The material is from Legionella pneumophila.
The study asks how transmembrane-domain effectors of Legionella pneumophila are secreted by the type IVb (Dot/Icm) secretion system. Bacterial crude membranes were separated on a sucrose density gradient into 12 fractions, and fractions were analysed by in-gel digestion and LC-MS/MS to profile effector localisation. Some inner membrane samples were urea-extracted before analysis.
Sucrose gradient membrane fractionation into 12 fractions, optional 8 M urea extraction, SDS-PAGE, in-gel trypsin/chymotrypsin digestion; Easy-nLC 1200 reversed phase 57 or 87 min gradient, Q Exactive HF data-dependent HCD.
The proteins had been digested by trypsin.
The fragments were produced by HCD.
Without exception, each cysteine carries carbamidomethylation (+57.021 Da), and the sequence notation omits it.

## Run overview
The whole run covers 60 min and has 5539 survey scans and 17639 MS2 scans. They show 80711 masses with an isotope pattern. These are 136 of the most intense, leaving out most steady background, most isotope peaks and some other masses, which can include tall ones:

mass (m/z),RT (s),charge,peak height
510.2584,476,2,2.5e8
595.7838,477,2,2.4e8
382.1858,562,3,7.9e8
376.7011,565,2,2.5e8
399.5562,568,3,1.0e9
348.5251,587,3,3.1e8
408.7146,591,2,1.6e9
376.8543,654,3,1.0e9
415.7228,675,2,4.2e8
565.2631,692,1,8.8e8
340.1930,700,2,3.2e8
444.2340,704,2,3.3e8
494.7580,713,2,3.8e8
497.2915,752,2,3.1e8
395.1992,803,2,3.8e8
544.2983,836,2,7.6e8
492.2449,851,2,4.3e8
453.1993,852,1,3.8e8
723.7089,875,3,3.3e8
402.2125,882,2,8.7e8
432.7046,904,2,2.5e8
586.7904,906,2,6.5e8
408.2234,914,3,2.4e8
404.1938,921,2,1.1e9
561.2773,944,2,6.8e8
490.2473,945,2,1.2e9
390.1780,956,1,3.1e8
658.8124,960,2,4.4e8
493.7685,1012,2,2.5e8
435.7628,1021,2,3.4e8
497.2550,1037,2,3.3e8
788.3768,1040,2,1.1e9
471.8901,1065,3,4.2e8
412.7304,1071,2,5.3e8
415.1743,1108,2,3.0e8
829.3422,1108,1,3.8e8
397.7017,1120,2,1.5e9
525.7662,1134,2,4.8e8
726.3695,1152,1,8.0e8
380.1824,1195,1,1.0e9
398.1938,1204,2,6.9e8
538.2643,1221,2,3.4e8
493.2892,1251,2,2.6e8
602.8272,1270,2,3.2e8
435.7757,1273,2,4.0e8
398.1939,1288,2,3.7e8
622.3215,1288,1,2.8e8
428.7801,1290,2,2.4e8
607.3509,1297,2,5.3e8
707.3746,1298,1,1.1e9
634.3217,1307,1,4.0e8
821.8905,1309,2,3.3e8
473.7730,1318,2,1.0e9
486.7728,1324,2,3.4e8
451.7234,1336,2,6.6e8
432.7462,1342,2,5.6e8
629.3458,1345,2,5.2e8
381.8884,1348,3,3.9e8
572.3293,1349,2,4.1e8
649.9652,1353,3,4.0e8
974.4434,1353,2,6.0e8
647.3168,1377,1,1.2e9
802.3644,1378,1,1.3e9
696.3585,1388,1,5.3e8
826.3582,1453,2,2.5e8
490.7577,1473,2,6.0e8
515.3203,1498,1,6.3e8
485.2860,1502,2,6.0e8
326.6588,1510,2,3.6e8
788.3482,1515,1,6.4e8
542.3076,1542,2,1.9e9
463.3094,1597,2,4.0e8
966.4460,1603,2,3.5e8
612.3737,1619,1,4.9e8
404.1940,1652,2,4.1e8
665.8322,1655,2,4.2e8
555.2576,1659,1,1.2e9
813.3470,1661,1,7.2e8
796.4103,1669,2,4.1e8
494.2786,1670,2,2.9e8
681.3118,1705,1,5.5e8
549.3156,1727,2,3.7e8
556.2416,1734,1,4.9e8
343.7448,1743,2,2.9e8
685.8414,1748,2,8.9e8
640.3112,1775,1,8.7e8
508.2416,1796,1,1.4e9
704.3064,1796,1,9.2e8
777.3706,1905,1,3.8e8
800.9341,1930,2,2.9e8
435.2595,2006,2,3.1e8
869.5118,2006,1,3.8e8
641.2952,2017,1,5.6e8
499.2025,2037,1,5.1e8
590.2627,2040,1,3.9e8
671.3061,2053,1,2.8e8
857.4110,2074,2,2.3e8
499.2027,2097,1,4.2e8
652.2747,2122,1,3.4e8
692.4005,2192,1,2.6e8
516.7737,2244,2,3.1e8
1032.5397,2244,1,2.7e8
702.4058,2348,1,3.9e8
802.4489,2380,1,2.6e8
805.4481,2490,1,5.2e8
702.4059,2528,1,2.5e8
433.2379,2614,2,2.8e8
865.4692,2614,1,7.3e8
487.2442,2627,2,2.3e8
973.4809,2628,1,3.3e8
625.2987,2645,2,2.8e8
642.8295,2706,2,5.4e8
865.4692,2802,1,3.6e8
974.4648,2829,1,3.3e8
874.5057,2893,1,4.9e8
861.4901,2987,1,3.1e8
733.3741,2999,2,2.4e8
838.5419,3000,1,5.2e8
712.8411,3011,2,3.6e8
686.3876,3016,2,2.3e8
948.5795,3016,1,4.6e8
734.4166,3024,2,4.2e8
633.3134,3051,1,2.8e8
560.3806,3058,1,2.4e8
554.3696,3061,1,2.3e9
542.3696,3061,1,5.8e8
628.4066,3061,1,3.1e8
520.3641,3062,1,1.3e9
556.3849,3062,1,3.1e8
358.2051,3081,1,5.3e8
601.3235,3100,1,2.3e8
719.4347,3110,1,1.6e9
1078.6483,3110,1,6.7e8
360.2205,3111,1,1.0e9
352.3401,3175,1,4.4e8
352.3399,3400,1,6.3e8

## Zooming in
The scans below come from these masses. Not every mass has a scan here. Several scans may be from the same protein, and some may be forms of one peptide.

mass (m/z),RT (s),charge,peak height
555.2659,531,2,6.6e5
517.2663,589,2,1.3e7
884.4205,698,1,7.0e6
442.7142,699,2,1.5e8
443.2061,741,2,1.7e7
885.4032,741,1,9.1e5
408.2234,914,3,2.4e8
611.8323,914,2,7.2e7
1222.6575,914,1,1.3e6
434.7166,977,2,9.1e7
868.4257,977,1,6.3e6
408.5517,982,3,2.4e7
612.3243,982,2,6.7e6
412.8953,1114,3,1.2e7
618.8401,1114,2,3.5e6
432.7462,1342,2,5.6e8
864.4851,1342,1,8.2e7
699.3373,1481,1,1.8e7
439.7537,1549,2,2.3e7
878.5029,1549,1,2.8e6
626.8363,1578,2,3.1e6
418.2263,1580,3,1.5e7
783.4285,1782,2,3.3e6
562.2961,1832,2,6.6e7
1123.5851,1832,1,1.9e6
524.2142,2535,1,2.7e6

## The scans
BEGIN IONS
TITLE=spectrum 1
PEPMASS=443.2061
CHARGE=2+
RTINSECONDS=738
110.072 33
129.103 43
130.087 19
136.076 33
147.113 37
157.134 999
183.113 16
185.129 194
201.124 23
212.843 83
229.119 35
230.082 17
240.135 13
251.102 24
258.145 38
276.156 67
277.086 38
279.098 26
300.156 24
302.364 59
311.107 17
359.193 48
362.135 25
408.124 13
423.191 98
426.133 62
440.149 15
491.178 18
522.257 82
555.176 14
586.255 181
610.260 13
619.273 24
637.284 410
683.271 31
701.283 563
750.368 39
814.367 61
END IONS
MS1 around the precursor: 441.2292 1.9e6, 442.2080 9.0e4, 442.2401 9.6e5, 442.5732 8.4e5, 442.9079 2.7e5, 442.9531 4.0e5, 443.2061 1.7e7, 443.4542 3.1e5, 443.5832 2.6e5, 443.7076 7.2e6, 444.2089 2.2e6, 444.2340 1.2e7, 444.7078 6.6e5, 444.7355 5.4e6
Candidate: ALDYM[Oxidation]Q[Deamidated]K
ID confidence: 99%
Source protein: Phasin family protein (JBJ86_08120, A0AAN5PJ90)
Peaks accounted for:
mz,ion
157.134,a2+
701.283,y5+
637.284,y5-CH4SO+
185.129,b2+
586.255,y4+
423.191,y3+
522.257,y4-CH4SO+
276.156,y2+
426.133,internal-DYM[Oxidation]
814.367,y6+
359.193,y3-CH4SO+
129.103,y1-H2O+
750.368,y6-CH4SO+
258.145,y2-H2O+
277.086,internal-M[Oxidation]Q[Deamidated]
147.113,y1+
229.119,internal-LD
136.076,Y immonium
683.271,y5-H2O+
279.098,internal-DY
300.156,b3+
251.102,internal-DY-CO
201.124,internal-LD-CO
130.087,y1-NH3+
311.107,internal-YM[Oxidation]
440.149,internal-YM[Oxidation]Q[Deamidated]
555.176,internal-DYM[Oxidation]Q[Deamidated]
610.260,b5+

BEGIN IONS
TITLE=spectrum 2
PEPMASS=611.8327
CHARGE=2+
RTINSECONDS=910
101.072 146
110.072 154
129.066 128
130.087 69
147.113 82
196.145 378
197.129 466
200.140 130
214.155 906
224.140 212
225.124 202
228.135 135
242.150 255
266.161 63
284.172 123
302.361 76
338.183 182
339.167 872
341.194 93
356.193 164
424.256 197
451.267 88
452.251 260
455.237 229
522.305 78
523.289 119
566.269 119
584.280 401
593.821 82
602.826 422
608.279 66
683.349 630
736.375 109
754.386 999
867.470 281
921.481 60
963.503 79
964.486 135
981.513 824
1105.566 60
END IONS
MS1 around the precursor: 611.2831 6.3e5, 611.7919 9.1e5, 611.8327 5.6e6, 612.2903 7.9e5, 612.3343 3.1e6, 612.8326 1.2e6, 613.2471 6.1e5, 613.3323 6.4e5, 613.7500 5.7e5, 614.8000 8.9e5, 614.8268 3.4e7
Candidate: QINLAVENGHK
ID confidence: 99%
Source protein: Phasin family protein (JBJ86_08120, A0AAN5PJ90)
Peaks accounted for:
mz,ion
754.386,y7+
214.155,a2+
339.167,b3-NH3+
981.513,y9+
683.349,y6+
602.826,parent-H2O++
584.280,y5+
867.470,y8+
452.251,b4-NH3+
242.150,b2+
455.237,y4+
224.140,b2-H2O+
225.124,b2-NH3+
338.183,b3-H2O+
356.193,b3+
110.072,H immonium
101.072,a1+
228.135,internal-IN
964.486,y9-NH3+
200.140,internal-IN-CO
284.172,y2+
523.289,b5-NH3+
566.269,y5-H2O+
736.375,y7-H2O+
341.194,y3+
451.267,b4-H2O+
147.113,y1+
963.503,y9-H2O+
522.305,b5-H2O+
130.087,y1-NH3+
266.161,y2-H2O+
921.481,b9-H2O+

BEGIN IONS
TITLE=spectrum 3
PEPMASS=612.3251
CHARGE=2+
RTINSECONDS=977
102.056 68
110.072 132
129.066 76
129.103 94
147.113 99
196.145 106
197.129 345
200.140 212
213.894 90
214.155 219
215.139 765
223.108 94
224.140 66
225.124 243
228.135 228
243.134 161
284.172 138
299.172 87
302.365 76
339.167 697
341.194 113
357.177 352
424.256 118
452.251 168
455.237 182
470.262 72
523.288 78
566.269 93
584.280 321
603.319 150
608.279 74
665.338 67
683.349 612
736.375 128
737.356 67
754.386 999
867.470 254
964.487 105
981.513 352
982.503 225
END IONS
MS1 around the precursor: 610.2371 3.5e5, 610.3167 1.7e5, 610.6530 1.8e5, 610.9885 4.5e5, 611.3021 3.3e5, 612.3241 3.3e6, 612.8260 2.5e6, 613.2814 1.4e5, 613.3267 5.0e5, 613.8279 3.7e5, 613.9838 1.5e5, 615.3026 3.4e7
Relative to scan 2, the neutral mass is about 0.98 Da heavier. The peaks in common include that scan's y2+, y3+, y4+, y5+, y6+, y7+, y8+ and y9+. Shifted by that mass: that scan's b2+ to 243.134, b3+ to 357.177.
Candidate: Q[Deamidated]INLAVENGHK
ID confidence: 99%
Source protein: Phasin family protein (JBJ86_08120, A0AAN5PJ90)
Peaks accounted for:
mz,ion
754.386,y7+
215.139,a2+
339.167,b3-H2O+
683.349,y6+
357.177,b3+
981.513,y9+
584.280,y5+
867.470,y8+
225.124,b2-H2O+
228.135,internal-IN
200.140,internal-IN-CO
455.237,y4+
452.251,b4-H2O+
243.134,b2+
603.319,parent-H2O++
284.172,y2+
110.072,H immonium
736.375,y7-H2O+
341.194,y3+
964.487,y9-NH3+
147.113,y1+
129.103,y1-H2O+
566.269,y5-H2O+
299.172,internal-NLA
523.288,b5-H2O+
470.262,b4+
102.056,a1+
737.356,y7-NH3+
665.338,y6-H2O+

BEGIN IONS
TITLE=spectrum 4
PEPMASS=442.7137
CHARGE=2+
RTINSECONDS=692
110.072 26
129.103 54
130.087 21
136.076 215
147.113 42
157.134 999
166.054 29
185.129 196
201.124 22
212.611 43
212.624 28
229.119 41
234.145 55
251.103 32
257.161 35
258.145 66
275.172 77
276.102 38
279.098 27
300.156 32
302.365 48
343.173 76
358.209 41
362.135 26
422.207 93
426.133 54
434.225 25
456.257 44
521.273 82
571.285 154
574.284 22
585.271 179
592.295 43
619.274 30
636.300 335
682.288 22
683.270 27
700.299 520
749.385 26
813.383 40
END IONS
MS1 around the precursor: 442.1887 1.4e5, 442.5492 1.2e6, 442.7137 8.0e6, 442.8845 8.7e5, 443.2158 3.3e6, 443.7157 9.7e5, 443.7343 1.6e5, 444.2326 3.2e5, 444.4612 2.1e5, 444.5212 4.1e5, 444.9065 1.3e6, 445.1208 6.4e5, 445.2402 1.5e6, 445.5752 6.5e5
Compared with scan 1, this peptide measures about 0.98 Da lighter. Shared peaks include that scan's b2+, b3+ and y1+. Moved by the same mass: scan 1's y2+ to 275.172, y3+ to 422.207, y4+ to 585.271, y5+ to 700.299, y6+ to 813.383.
Candidate: ALDYM[Oxidation]QK
ID confidence: 99%
Source protein: Phasin family protein (JBJ86_08120, A0AAN5PJ90)
Peaks accounted for:
mz,ion
157.134,a2+
700.299,y5+
636.300,y5-CH4SO+
136.076,Y immonium
185.129,b2+
585.271,y4+
422.207,y3+
521.273,y4-CH4SO+
275.172,y2+
258.145,y2-NH3+
426.133,internal-DYM[Oxidation]
129.103,y1-H2O+
147.113,y1+
229.119,internal-LD
358.209,y3-CH4SO+
813.383,y6+
276.102,internal-M[Oxidation]Q
257.161,y2-H2O+
251.103,internal-DY-CO
300.156,b3+
279.098,internal-DY
683.270,y5-NH3+
749.385,y6-CH4SO+
682.288,y5-H2O+
201.124,internal-LD-CO
130.087,y1-NH3+

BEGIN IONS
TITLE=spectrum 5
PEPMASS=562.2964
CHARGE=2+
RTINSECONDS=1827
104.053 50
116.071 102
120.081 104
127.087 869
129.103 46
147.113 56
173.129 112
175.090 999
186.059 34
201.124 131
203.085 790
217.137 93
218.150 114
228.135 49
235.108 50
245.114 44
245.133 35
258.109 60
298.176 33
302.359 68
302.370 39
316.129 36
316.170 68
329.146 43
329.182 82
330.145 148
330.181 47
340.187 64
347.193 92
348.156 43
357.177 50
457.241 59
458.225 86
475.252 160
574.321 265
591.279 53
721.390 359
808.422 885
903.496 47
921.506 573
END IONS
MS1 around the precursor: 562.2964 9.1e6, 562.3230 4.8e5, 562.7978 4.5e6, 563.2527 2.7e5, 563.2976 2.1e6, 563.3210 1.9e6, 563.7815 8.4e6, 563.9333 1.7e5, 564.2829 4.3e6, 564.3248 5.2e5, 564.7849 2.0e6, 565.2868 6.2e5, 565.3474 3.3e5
Candidate: AMLSFVQEAK
ID confidence: 99%
Source protein: Phasin family protein (JBJ86_08120, A0AAN5PJ90)
Peaks accounted for:
mz,ion
175.090,a2+
808.422,y7+
203.085,b2+
921.506,y8+
721.390,y6+
574.321,y5+
475.252,y4+
201.124,y2-NH3+
218.150,y2+
120.081,F immonium
217.137,internal-ML-CO
347.193,y3+
458.225,y4-NH3+
329.182,y3-H2O+
316.170,b3+
258.109,internal-QE
457.241,y4-H2O+
147.113,y1+
357.177,internal-VQE
235.108,internal-SF
104.053,M immonium
228.135,internal-VQ
903.496,y8-H2O+
129.103,y1-H2O+
329.146,internal-QEA
245.133,internal-ML

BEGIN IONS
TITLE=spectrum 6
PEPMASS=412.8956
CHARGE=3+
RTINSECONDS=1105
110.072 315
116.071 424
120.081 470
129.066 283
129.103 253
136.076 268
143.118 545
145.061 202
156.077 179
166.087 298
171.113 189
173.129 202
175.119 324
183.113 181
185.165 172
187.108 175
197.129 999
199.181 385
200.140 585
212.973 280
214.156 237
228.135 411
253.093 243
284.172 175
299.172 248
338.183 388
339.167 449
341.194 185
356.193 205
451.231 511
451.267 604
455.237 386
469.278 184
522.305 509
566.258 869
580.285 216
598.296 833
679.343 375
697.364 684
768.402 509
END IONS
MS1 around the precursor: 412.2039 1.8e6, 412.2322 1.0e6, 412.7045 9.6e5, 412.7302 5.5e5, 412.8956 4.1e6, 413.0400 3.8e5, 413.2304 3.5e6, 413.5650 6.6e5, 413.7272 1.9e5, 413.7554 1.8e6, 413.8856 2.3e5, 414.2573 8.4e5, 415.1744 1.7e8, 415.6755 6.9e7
Compared with scan 2, the neutral mass is about 14.01 Da heavier. Recurring here: that scan's b3+, y2+, y3+ and y4+. Shifted by that mass: that scan's y5+ to 598.296, y6+ to 697.364, y7+ to 768.402.
Candidate: QINLAVE[Methyl]NGHK
ID confidence: 90%
Source protein: Phasin family protein (JBJ86_08120, A0AAN5PJ90)
Peaks accounted for:
mz,ion
598.296,y5+
697.364,y6+
451.267,b4-H2O+
200.140,internal-IN-CO
143.118,internal-AV-CO
522.305,b5-H2O+
768.402,y7+
339.167,b3-NH3+
228.135,internal-IN
338.183,b3-H2O+
455.237,y4+
110.072,H immonium
129.103,y1-H2O+
299.172,internal-NLA
214.156,a2+
580.285,y5-H2O+
356.193,b3+
171.113,internal-AV
341.194,y3+
469.278,b4+
284.172,y2+

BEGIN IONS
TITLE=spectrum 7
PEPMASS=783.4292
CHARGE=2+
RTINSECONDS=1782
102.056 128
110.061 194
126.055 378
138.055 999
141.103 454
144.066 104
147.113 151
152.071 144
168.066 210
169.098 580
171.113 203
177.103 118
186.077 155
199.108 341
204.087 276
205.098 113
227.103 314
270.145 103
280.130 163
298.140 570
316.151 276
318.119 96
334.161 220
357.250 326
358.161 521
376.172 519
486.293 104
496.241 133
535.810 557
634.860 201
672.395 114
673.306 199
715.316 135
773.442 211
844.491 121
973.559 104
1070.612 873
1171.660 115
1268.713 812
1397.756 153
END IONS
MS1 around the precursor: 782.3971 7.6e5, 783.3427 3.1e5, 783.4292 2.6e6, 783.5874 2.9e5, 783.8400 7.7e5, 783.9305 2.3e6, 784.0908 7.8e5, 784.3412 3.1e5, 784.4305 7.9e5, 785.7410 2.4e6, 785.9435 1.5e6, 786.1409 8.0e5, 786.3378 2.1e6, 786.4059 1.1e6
Candidate: APEPTPSLTSVEPIK
ID confidence: 99%
Source protein: 2Fe-2S iron-sulfur cluster binding domain-containing protein (JBK99_16090, A0AAN5Q3G8)
Peaks accounted for:
mz,ion
1070.612,y10+
1268.713,y12+
169.098,b2+
298.140,b3+
535.810,y10++
141.103,a2+
199.108,internal-PT
357.250,y3+
227.103,internal-PE
316.151,internal-SVE
773.442,y7+
171.113,internal-PT-CO
634.860,y12++
280.130,b3-H2O+
1397.756,y13+
147.113,y1+
496.241,b5+
102.056,E immonium
1171.660,y11+
672.395,y6+
973.559,y9+
486.293,y4+
270.145,a3+

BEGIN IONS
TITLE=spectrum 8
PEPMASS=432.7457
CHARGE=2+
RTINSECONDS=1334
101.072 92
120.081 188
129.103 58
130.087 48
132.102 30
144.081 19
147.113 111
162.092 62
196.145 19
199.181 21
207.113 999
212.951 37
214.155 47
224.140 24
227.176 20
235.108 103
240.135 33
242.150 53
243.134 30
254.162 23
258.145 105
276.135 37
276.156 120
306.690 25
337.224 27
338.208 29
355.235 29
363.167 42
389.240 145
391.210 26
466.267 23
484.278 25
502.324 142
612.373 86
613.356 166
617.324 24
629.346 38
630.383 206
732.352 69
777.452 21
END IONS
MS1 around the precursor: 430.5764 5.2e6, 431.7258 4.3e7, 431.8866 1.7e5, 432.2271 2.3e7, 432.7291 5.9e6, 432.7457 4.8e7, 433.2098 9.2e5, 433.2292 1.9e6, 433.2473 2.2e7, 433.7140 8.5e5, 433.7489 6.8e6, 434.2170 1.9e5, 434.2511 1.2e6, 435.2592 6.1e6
Candidate: SFQIIEK
ID confidence: 99%
Source protein: Phasin family protein (JBJ86_08120, A0AAN5PJ90)
Peaks accounted for:
mz,ion
207.113,a2+
630.383,y5+
120.081,F immonium
613.356,y5-NH3+
389.240,y3+
502.324,y4+
276.156,y2+
147.113,y1+
258.145,y2-H2O+
235.108,b2+
101.072,Q immonium
612.373,y5-H2O+
129.103,y1-H2O+
242.150,internal-QI
130.087,y1-NH3+
214.155,internal-QI-CO
363.167,b3+
276.135,internal-FQ
243.134,internal-IE
355.235,internal-QII
306.690,y5-H2O++
484.278,internal-QIIE
777.452,y6+
199.181,internal-II-CO
227.176,internal-II

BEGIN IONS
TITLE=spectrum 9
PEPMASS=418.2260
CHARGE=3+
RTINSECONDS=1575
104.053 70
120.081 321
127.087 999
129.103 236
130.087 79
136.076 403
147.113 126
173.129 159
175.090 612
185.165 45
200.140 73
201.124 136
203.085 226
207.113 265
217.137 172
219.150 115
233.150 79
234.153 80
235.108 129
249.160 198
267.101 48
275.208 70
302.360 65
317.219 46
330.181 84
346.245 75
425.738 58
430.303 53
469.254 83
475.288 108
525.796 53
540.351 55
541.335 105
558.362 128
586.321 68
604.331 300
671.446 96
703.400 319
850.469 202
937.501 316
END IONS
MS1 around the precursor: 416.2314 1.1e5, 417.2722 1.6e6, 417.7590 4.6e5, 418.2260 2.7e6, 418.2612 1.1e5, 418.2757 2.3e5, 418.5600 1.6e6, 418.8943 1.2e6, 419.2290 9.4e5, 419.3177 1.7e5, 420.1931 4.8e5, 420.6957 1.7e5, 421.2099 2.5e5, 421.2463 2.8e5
Relative to scan 5, the neutral mass is about 129.08 Da heavier. The peaks in common include scan 5's b2+ and y1+. Moved by the same mass: scan 5's y4+ to 604.331 (y5+ here), y5+ to 703.400 (y6+ here), y6+ to 850.469 (y7+ here), y7+ to 937.501 (y8+ here).
Candidate: AMLSFVQ[Deamidated]EAKK
ID confidence: 99%
Source protein: Phasin family protein (JBJ86_08120, A0AAN5PJ90)
Peaks accounted for:
mz,ion
175.090,a2+
120.081,F immonium
703.400,y6+
937.501,y8+
604.331,y5+
207.113,internal-SF-CO
129.103,y1-H2O+
203.085,b2+
850.469,y7+
173.129,internal-LS-CO
201.124,internal-LS
235.108,internal-SF
147.113,y1+
475.288,y4+
469.254,y8++
130.087,y1-NH3+
346.245,y3+
200.140,internal-AK
275.208,y2+
104.053,M immonium
586.321,y5-H2O+
425.738,y7++
525.796,y9++

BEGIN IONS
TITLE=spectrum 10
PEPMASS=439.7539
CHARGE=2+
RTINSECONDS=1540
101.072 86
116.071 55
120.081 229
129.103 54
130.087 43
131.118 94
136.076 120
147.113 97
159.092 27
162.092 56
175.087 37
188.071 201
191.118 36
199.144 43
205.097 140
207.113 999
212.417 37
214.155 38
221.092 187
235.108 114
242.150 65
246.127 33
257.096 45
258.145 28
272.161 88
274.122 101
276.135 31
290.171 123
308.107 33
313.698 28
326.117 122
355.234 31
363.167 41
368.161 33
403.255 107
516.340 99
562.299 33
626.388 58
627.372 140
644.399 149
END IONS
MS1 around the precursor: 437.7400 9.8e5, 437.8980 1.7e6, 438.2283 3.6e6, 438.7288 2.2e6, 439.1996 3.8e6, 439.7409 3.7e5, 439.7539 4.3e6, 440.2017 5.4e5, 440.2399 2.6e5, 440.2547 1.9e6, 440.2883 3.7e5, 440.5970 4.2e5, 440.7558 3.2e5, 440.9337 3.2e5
Against scan 8, this peptide measures about 14.02 Da heavier. Recurring here: scan 8's b2+, b3+ and y1+. Moved by the same mass: that scan's y2+ to 290.171, y3+ to 403.255, y4+ to 516.340, y5+ to 644.399.
Candidate: SFQIIE[Methyl]K
ID confidence: 90%
Source protein: Phasin family protein (JBJ86_08120, A0AAN5PJ90)
Peaks accounted for:
mz,ion
207.113,a2+
120.081,F immonium
644.399,y5+
627.372,y5-NH3+
290.171,y2+
235.108,b2+
403.255,y3+
516.340,y4+
147.113,y1+
272.161,y2-H2O+
101.072,Q immonium
242.150,internal-QI
626.388,y5-H2O+
129.103,y1-H2O+
130.087,y1-NH3+
363.167,b3+
214.155,internal-QI-CO
276.135,internal-FQ
355.234,internal-QII
313.698,y5-H2O++

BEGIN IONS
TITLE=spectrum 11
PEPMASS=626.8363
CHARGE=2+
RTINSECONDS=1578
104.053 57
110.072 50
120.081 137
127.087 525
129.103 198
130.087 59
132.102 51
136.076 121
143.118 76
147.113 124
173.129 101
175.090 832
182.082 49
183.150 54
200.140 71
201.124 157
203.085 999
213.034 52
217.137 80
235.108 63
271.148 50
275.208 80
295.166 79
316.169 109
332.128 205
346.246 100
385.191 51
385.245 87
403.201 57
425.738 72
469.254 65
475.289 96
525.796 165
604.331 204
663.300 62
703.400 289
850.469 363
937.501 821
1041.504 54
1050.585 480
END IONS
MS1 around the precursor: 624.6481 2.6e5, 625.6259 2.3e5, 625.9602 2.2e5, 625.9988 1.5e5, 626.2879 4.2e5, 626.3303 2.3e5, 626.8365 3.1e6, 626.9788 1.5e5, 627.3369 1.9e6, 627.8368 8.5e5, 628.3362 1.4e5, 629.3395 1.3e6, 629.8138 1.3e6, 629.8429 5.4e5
The same neutral mass as scan 9, at another charge and at about the same time. Recurring here: scan 9's y4+, y5+, y6+, y7+, y7++, y8+, y8++ and y9++.
Candidate: AMLSFVQ[Deamidated]EAKK
ID confidence: 99%
Source protein: Phasin family protein (JBJ86_08120, A0AAN5PJ90)
Peaks accounted for:
mz,ion
203.085,b2+
175.090,a2+
937.501,y8+
1050.585,y9+
850.469,y7+
703.400,y6+
604.331,y5+
129.103,y1-H2O+
525.796,y9++
201.124,internal-LS
120.081,F immonium
147.113,y1+
316.169,b3+
173.129,internal-LS-CO
346.246,y3+
475.289,y4+
275.208,y2+
425.738,y7++
200.140,internal-AK
469.254,y8++
235.108,internal-SF
130.087,y1-NH3+
104.053,M immonium
403.201,b4+
385.191,b4-H2O+

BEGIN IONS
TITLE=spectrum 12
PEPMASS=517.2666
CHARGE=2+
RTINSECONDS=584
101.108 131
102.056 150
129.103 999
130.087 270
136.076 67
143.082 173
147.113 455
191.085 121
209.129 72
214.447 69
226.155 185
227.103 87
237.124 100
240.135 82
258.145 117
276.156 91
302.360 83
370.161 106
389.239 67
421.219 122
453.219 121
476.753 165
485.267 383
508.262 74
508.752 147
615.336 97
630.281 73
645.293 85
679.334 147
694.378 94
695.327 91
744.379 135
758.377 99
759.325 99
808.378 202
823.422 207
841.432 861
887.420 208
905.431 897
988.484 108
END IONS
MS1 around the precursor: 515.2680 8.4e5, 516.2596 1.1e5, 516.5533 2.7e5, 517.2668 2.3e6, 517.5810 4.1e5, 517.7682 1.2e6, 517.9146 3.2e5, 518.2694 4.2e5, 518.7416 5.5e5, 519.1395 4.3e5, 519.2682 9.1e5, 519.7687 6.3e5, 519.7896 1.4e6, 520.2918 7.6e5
Candidate: KPEE[Methyl]M[Oxidation]LEK
ID confidence: 85%
Other contenders: KPE[Methyl]EM[Oxidation]LEK (5%)
Source protein: Phasin family protein (JBJ86_08120, A0AAN5PJ90)
Peaks accounted for (first sequence):
mz,ion
129.103,y1-H2O+
905.431,y7+
841.432,y7-CH4SO+
147.113,y1+
485.267,parent-CH4SO++
130.087,y1-NH3+
887.420,b7+
823.422,b7-CH4SO+
808.378,y6+
226.155,b2+
102.056,E immonium
508.752,parent-NH3++
679.334,y5+
744.379,y6-CH4SO+
101.108,a1+
421.219,y7-CH4SO++
453.219,y7++
258.145,y2-H2O+
370.161,internal-PEE[Methyl]
759.325,internal-PEE[Methyl]M[Oxidation]LE
758.377,b6+
615.336,y5-CH4SO+
694.378,b6-CH4SO+
276.156,y2+
227.103,internal-PE
645.293,b5+
508.262,parent-H2O++
630.281,internal-PEE[Methyl]M[Oxidation]L
209.129,b2-NH3+
389.239,y3+

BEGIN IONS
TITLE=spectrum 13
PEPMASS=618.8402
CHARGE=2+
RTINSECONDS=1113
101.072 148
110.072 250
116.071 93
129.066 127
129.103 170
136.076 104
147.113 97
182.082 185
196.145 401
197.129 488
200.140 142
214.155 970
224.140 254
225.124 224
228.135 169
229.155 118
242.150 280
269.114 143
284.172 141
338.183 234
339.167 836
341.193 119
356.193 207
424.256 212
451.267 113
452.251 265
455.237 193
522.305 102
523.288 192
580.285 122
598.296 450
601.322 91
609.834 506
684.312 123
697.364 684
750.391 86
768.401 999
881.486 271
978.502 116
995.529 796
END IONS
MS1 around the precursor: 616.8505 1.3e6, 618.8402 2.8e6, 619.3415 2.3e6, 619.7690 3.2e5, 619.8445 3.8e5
Same neutral mass as scan 6, at another charge and at about the same time. The peaks in common include that scan's b3+, y2+, y3+, y4+, y5+, y6+ and y7+.
Candidate: QINLAVE[Methyl]NGHK
ID confidence: 90%
Source protein: Phasin family protein (JBJ86_08120, A0AAN5PJ90)
Peaks accounted for:
mz,ion
768.401,y7+
214.155,a2+
339.167,b3-NH3+
995.529,y9+
697.364,y6+
609.834,parent-H2O++
598.296,y5+
242.150,b2+
881.486,y8+
452.251,b4-NH3+
224.140,b2-H2O+
110.072,H immonium
338.183,b3-H2O+
225.124,b2-NH3+
356.193,b3+
455.237,y4+
523.288,b5-NH3+
129.103,y1-H2O+
228.135,internal-IN
101.072,a1+
200.140,internal-IN-CO
284.172,y2+
580.285,y5-H2O+
341.193,y3+
978.502,y9-NH3+
451.267,b4-H2O+
522.305,b5-H2O+
147.113,y1+
750.391,y7-H2O+

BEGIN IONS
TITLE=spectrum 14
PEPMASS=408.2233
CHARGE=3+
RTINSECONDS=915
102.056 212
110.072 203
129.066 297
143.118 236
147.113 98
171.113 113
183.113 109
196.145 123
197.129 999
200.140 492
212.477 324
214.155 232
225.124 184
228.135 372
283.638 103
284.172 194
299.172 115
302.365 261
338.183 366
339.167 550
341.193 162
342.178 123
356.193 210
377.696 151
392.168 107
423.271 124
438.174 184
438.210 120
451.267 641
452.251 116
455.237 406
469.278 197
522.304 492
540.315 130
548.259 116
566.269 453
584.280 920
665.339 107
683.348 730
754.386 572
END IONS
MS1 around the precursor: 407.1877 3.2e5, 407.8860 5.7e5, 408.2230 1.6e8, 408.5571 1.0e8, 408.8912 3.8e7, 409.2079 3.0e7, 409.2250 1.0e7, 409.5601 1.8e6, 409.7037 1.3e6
The same neutral mass as scan 2, in a different charge state and at about the same time. Recurring here: scan 2's b3+, y1+, y2+, y3+, y4+, y5+, y6+ and y7+.
Candidate: QINLAVENGHK
ID confidence: 99%
Source protein: Phasin family protein (JBJ86_08120, A0AAN5PJ90)
Peaks accounted for:
mz,ion
584.280,y5+
683.348,y6+
451.267,b4-H2O+
754.386,y7+
339.167,b3-NH3+
522.304,b5-H2O+
200.140,internal-IN-CO
566.269,y5-H2O+
455.237,y4+
228.135,internal-IN
338.183,b3-H2O+
143.118,internal-AV-CO
214.155,a2+
102.056,E immonium
356.193,b3+
110.072,H immonium
469.278,b4+
284.172,y2+
225.124,b2-NH3+
438.174,internal-ENGH
341.193,y3+
377.696,y7++
540.315,b5+
342.178,y6++
438.210,y4-NH3+
452.251,b4-NH3+
299.172,internal-NLA
171.113,internal-AV
665.339,y6-H2O+
283.638,y5-H2O++
147.113,y1+

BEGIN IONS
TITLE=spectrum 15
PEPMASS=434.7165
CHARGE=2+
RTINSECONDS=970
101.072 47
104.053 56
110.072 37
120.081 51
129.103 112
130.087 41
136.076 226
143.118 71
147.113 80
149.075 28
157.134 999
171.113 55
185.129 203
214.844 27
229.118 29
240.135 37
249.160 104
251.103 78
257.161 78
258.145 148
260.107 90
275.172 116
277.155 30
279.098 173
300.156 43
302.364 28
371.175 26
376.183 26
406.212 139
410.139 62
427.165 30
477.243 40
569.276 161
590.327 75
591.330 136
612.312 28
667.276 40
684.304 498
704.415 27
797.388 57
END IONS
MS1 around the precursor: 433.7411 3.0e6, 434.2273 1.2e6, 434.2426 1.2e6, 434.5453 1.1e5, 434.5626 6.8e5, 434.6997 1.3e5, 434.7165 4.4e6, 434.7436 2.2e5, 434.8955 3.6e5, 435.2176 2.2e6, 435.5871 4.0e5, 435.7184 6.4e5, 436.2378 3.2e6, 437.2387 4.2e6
Against scan 4, the neutral mass is about 15.99 Da lighter. Recurring here: scan 4's b2+, b3+, y1+ and y2+. Shifted by that mass: scan 4's y3+ to 406.212, y4+ to 569.276, y5+ to 684.304, y6+ to 797.388.
Candidate: ALDYMQK
ID confidence: 99%
Source protein: Phasin family protein (JBJ86_08120, A0AAN5PJ90)
Peaks accounted for:
mz,ion
157.134,a2+
684.304,y5+
136.076,Y immonium
185.129,b2+
279.098,internal-DY
569.276,y4+
258.145,y2-NH3+
406.212,y3+
275.172,y2+
129.103,y1-H2O+
260.107,internal-MQ
147.113,y1+
251.103,internal-DY-CO
257.161,y2-H2O+
410.139,internal-DYM
797.388,y6+
104.053,M immonium
101.072,Q immonium
300.156,b3+
130.087,y1-NH3+
667.276,y5-NH3+
229.118,internal-LD

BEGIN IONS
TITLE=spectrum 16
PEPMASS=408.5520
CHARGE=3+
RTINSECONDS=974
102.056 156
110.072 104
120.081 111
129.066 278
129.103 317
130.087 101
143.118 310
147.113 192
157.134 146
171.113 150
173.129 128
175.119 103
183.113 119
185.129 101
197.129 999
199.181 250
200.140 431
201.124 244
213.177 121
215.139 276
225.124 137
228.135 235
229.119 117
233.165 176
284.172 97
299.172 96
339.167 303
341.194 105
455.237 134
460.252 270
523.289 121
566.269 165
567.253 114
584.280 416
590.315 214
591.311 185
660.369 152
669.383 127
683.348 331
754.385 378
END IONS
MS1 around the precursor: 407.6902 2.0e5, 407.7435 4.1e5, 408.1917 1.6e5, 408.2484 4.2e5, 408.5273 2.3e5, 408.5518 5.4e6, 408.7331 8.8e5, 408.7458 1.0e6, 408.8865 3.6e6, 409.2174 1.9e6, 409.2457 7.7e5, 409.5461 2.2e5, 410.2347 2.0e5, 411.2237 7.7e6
The same neutral mass as scan 3, in a different charge state and at about the same time. Recurring here: that scan's y1+, y2+, y3+, y4+, y5+, y6+ and y7+.
Candidate: Q[Deamidated]INLAVENGHK
ID confidence: 85%
Other contenders: QIN[Deamidated]LAVENGHK (15%)
Source protein: Phasin family protein (JBJ86_08120, A0AAN5PJ90)
Peaks accounted for (first sequence):
mz,ion
584.280,y5+
754.385,y7+
683.348,y6+
129.103,y1-H2O+
339.167,b3-H2O+
215.139,a2+
147.113,y1+
566.269,y5-H2O+
102.056,a1+
225.124,b2-H2O+
455.237,y4+
523.289,b5-H2O+
567.253,y5-NH3+
341.194,y3+
110.072,H immonium
130.087,y1-NH3+
284.172,y2+
299.172,internal-NLA

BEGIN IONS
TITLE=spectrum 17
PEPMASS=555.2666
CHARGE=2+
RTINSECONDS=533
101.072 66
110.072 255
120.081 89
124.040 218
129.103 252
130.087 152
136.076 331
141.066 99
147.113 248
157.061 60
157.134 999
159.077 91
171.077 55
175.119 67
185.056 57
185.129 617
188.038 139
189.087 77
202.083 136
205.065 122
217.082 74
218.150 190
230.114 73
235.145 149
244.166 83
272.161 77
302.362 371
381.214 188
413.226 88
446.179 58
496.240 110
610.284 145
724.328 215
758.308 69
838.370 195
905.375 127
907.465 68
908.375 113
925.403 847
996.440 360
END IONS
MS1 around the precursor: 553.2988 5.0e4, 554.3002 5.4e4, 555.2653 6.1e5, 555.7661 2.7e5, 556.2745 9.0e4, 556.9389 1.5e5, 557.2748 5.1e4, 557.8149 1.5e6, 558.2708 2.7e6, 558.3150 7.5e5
Candidate: LASNNNDYAK
ID confidence: 99%
Source protein: 2Fe-2S iron-sulfur cluster binding domain-containing protein (JBK99_16090, A0AAN5Q3G8)
Peaks accounted for:
mz,ion
157.134,a2+
925.403,y8+
185.129,b2+
996.440,y9+
136.076,Y immonium
129.103,y1-H2O+
147.113,y1+
724.328,y6+
838.370,y7+
218.150,y2+
381.214,y3+
130.087,y1-NH3+
610.284,y5+
202.083,internal-SN
908.375,y8-NH3+
496.240,y4+
141.066,internal-AS-H2O
159.077,internal-AS
244.166,a3+
272.161,b3+

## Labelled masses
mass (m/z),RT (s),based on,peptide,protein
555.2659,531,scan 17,LASNNNDYAK,2Fe-2S iron-sulfur cluster binding domain-containing protein (A0AAN5Q3G8)
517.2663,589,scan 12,KPEE[Methyl]M[Oxidation]LEK (site uncertain),Phasin family protein (A0AAN5PJ90)
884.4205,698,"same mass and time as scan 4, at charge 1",ALDYM[Oxidation]QK,Phasin family protein (A0AAN5PJ90)
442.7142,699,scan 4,ALDYM[Oxidation]QK,Phasin family protein (A0AAN5PJ90)
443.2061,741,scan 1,ALDYM[Oxidation]Q[Deamidated]K,Phasin family protein (A0AAN5PJ90)
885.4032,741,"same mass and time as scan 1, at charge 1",ALDYM[Oxidation]Q[Deamidated]K,Phasin family protein (A0AAN5PJ90)
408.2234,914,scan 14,QINLAVENGHK,Phasin family protein (A0AAN5PJ90)
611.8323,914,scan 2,QINLAVENGHK,Phasin family protein (A0AAN5PJ90)
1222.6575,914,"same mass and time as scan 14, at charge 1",QINLAVENGHK,Phasin family protein (A0AAN5PJ90)
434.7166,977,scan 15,ALDYMQK,Phasin family protein (A0AAN5PJ90)
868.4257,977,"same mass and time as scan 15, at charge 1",ALDYMQK,Phasin family protein (A0AAN5PJ90)
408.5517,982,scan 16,Q[Deamidated]INLAVENGHK (site uncertain),Phasin family protein (A0AAN5PJ90)
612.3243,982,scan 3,Q[Deamidated]INLAVENGHK,Phasin family protein (A0AAN5PJ90)
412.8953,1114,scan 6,QINLAVE[Methyl]NGHK,Phasin family protein (A0AAN5PJ90)
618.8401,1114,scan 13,QINLAVE[Methyl]NGHK,Phasin family protein (A0AAN5PJ90)
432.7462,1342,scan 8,SFQIIEK,Phasin family protein (A0AAN5PJ90)
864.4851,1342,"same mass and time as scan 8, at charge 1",SFQIIEK,Phasin family protein (A0AAN5PJ90)
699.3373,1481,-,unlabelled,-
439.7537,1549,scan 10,SFQIIE[Methyl]K,Phasin family protein (A0AAN5PJ90)
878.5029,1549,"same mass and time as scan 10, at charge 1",SFQIIE[Methyl]K,Phasin family protein (A0AAN5PJ90)
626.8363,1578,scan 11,AMLSFVQ[Deamidated]EAKK,Phasin family protein (A0AAN5PJ90)
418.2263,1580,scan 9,AMLSFVQ[Deamidated]EAKK,Phasin family protein (A0AAN5PJ90)
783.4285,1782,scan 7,APEPTPSLTSVEPIK,2Fe-2S iron-sulfur cluster binding domain-containing protein (A0AAN5Q3G8)
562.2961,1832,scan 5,AMLSFVQEAK,Phasin family protein (A0AAN5PJ90)
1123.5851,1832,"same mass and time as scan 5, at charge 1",AMLSFVQEAK,Phasin family protein (A0AAN5PJ90)
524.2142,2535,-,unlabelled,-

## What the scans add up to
- Scans 1, 2, 3, 4, 5, 6, 8, 9, 10, 11, 12, 13, 14, 15 and 16: 6 peptides of Phasin family protein (JBJ86_08120, A0AAN5PJ90). These scans cover residues 68-111 of its 118 residues.
- Scans 7 and 17: 2 peptides of 2Fe-2S iron-sulfur cluster binding domain-containing protein (JBK99_16090, A0AAN5Q3G8). These scans cover residues 138-147 and 259-273 of its 657 residues.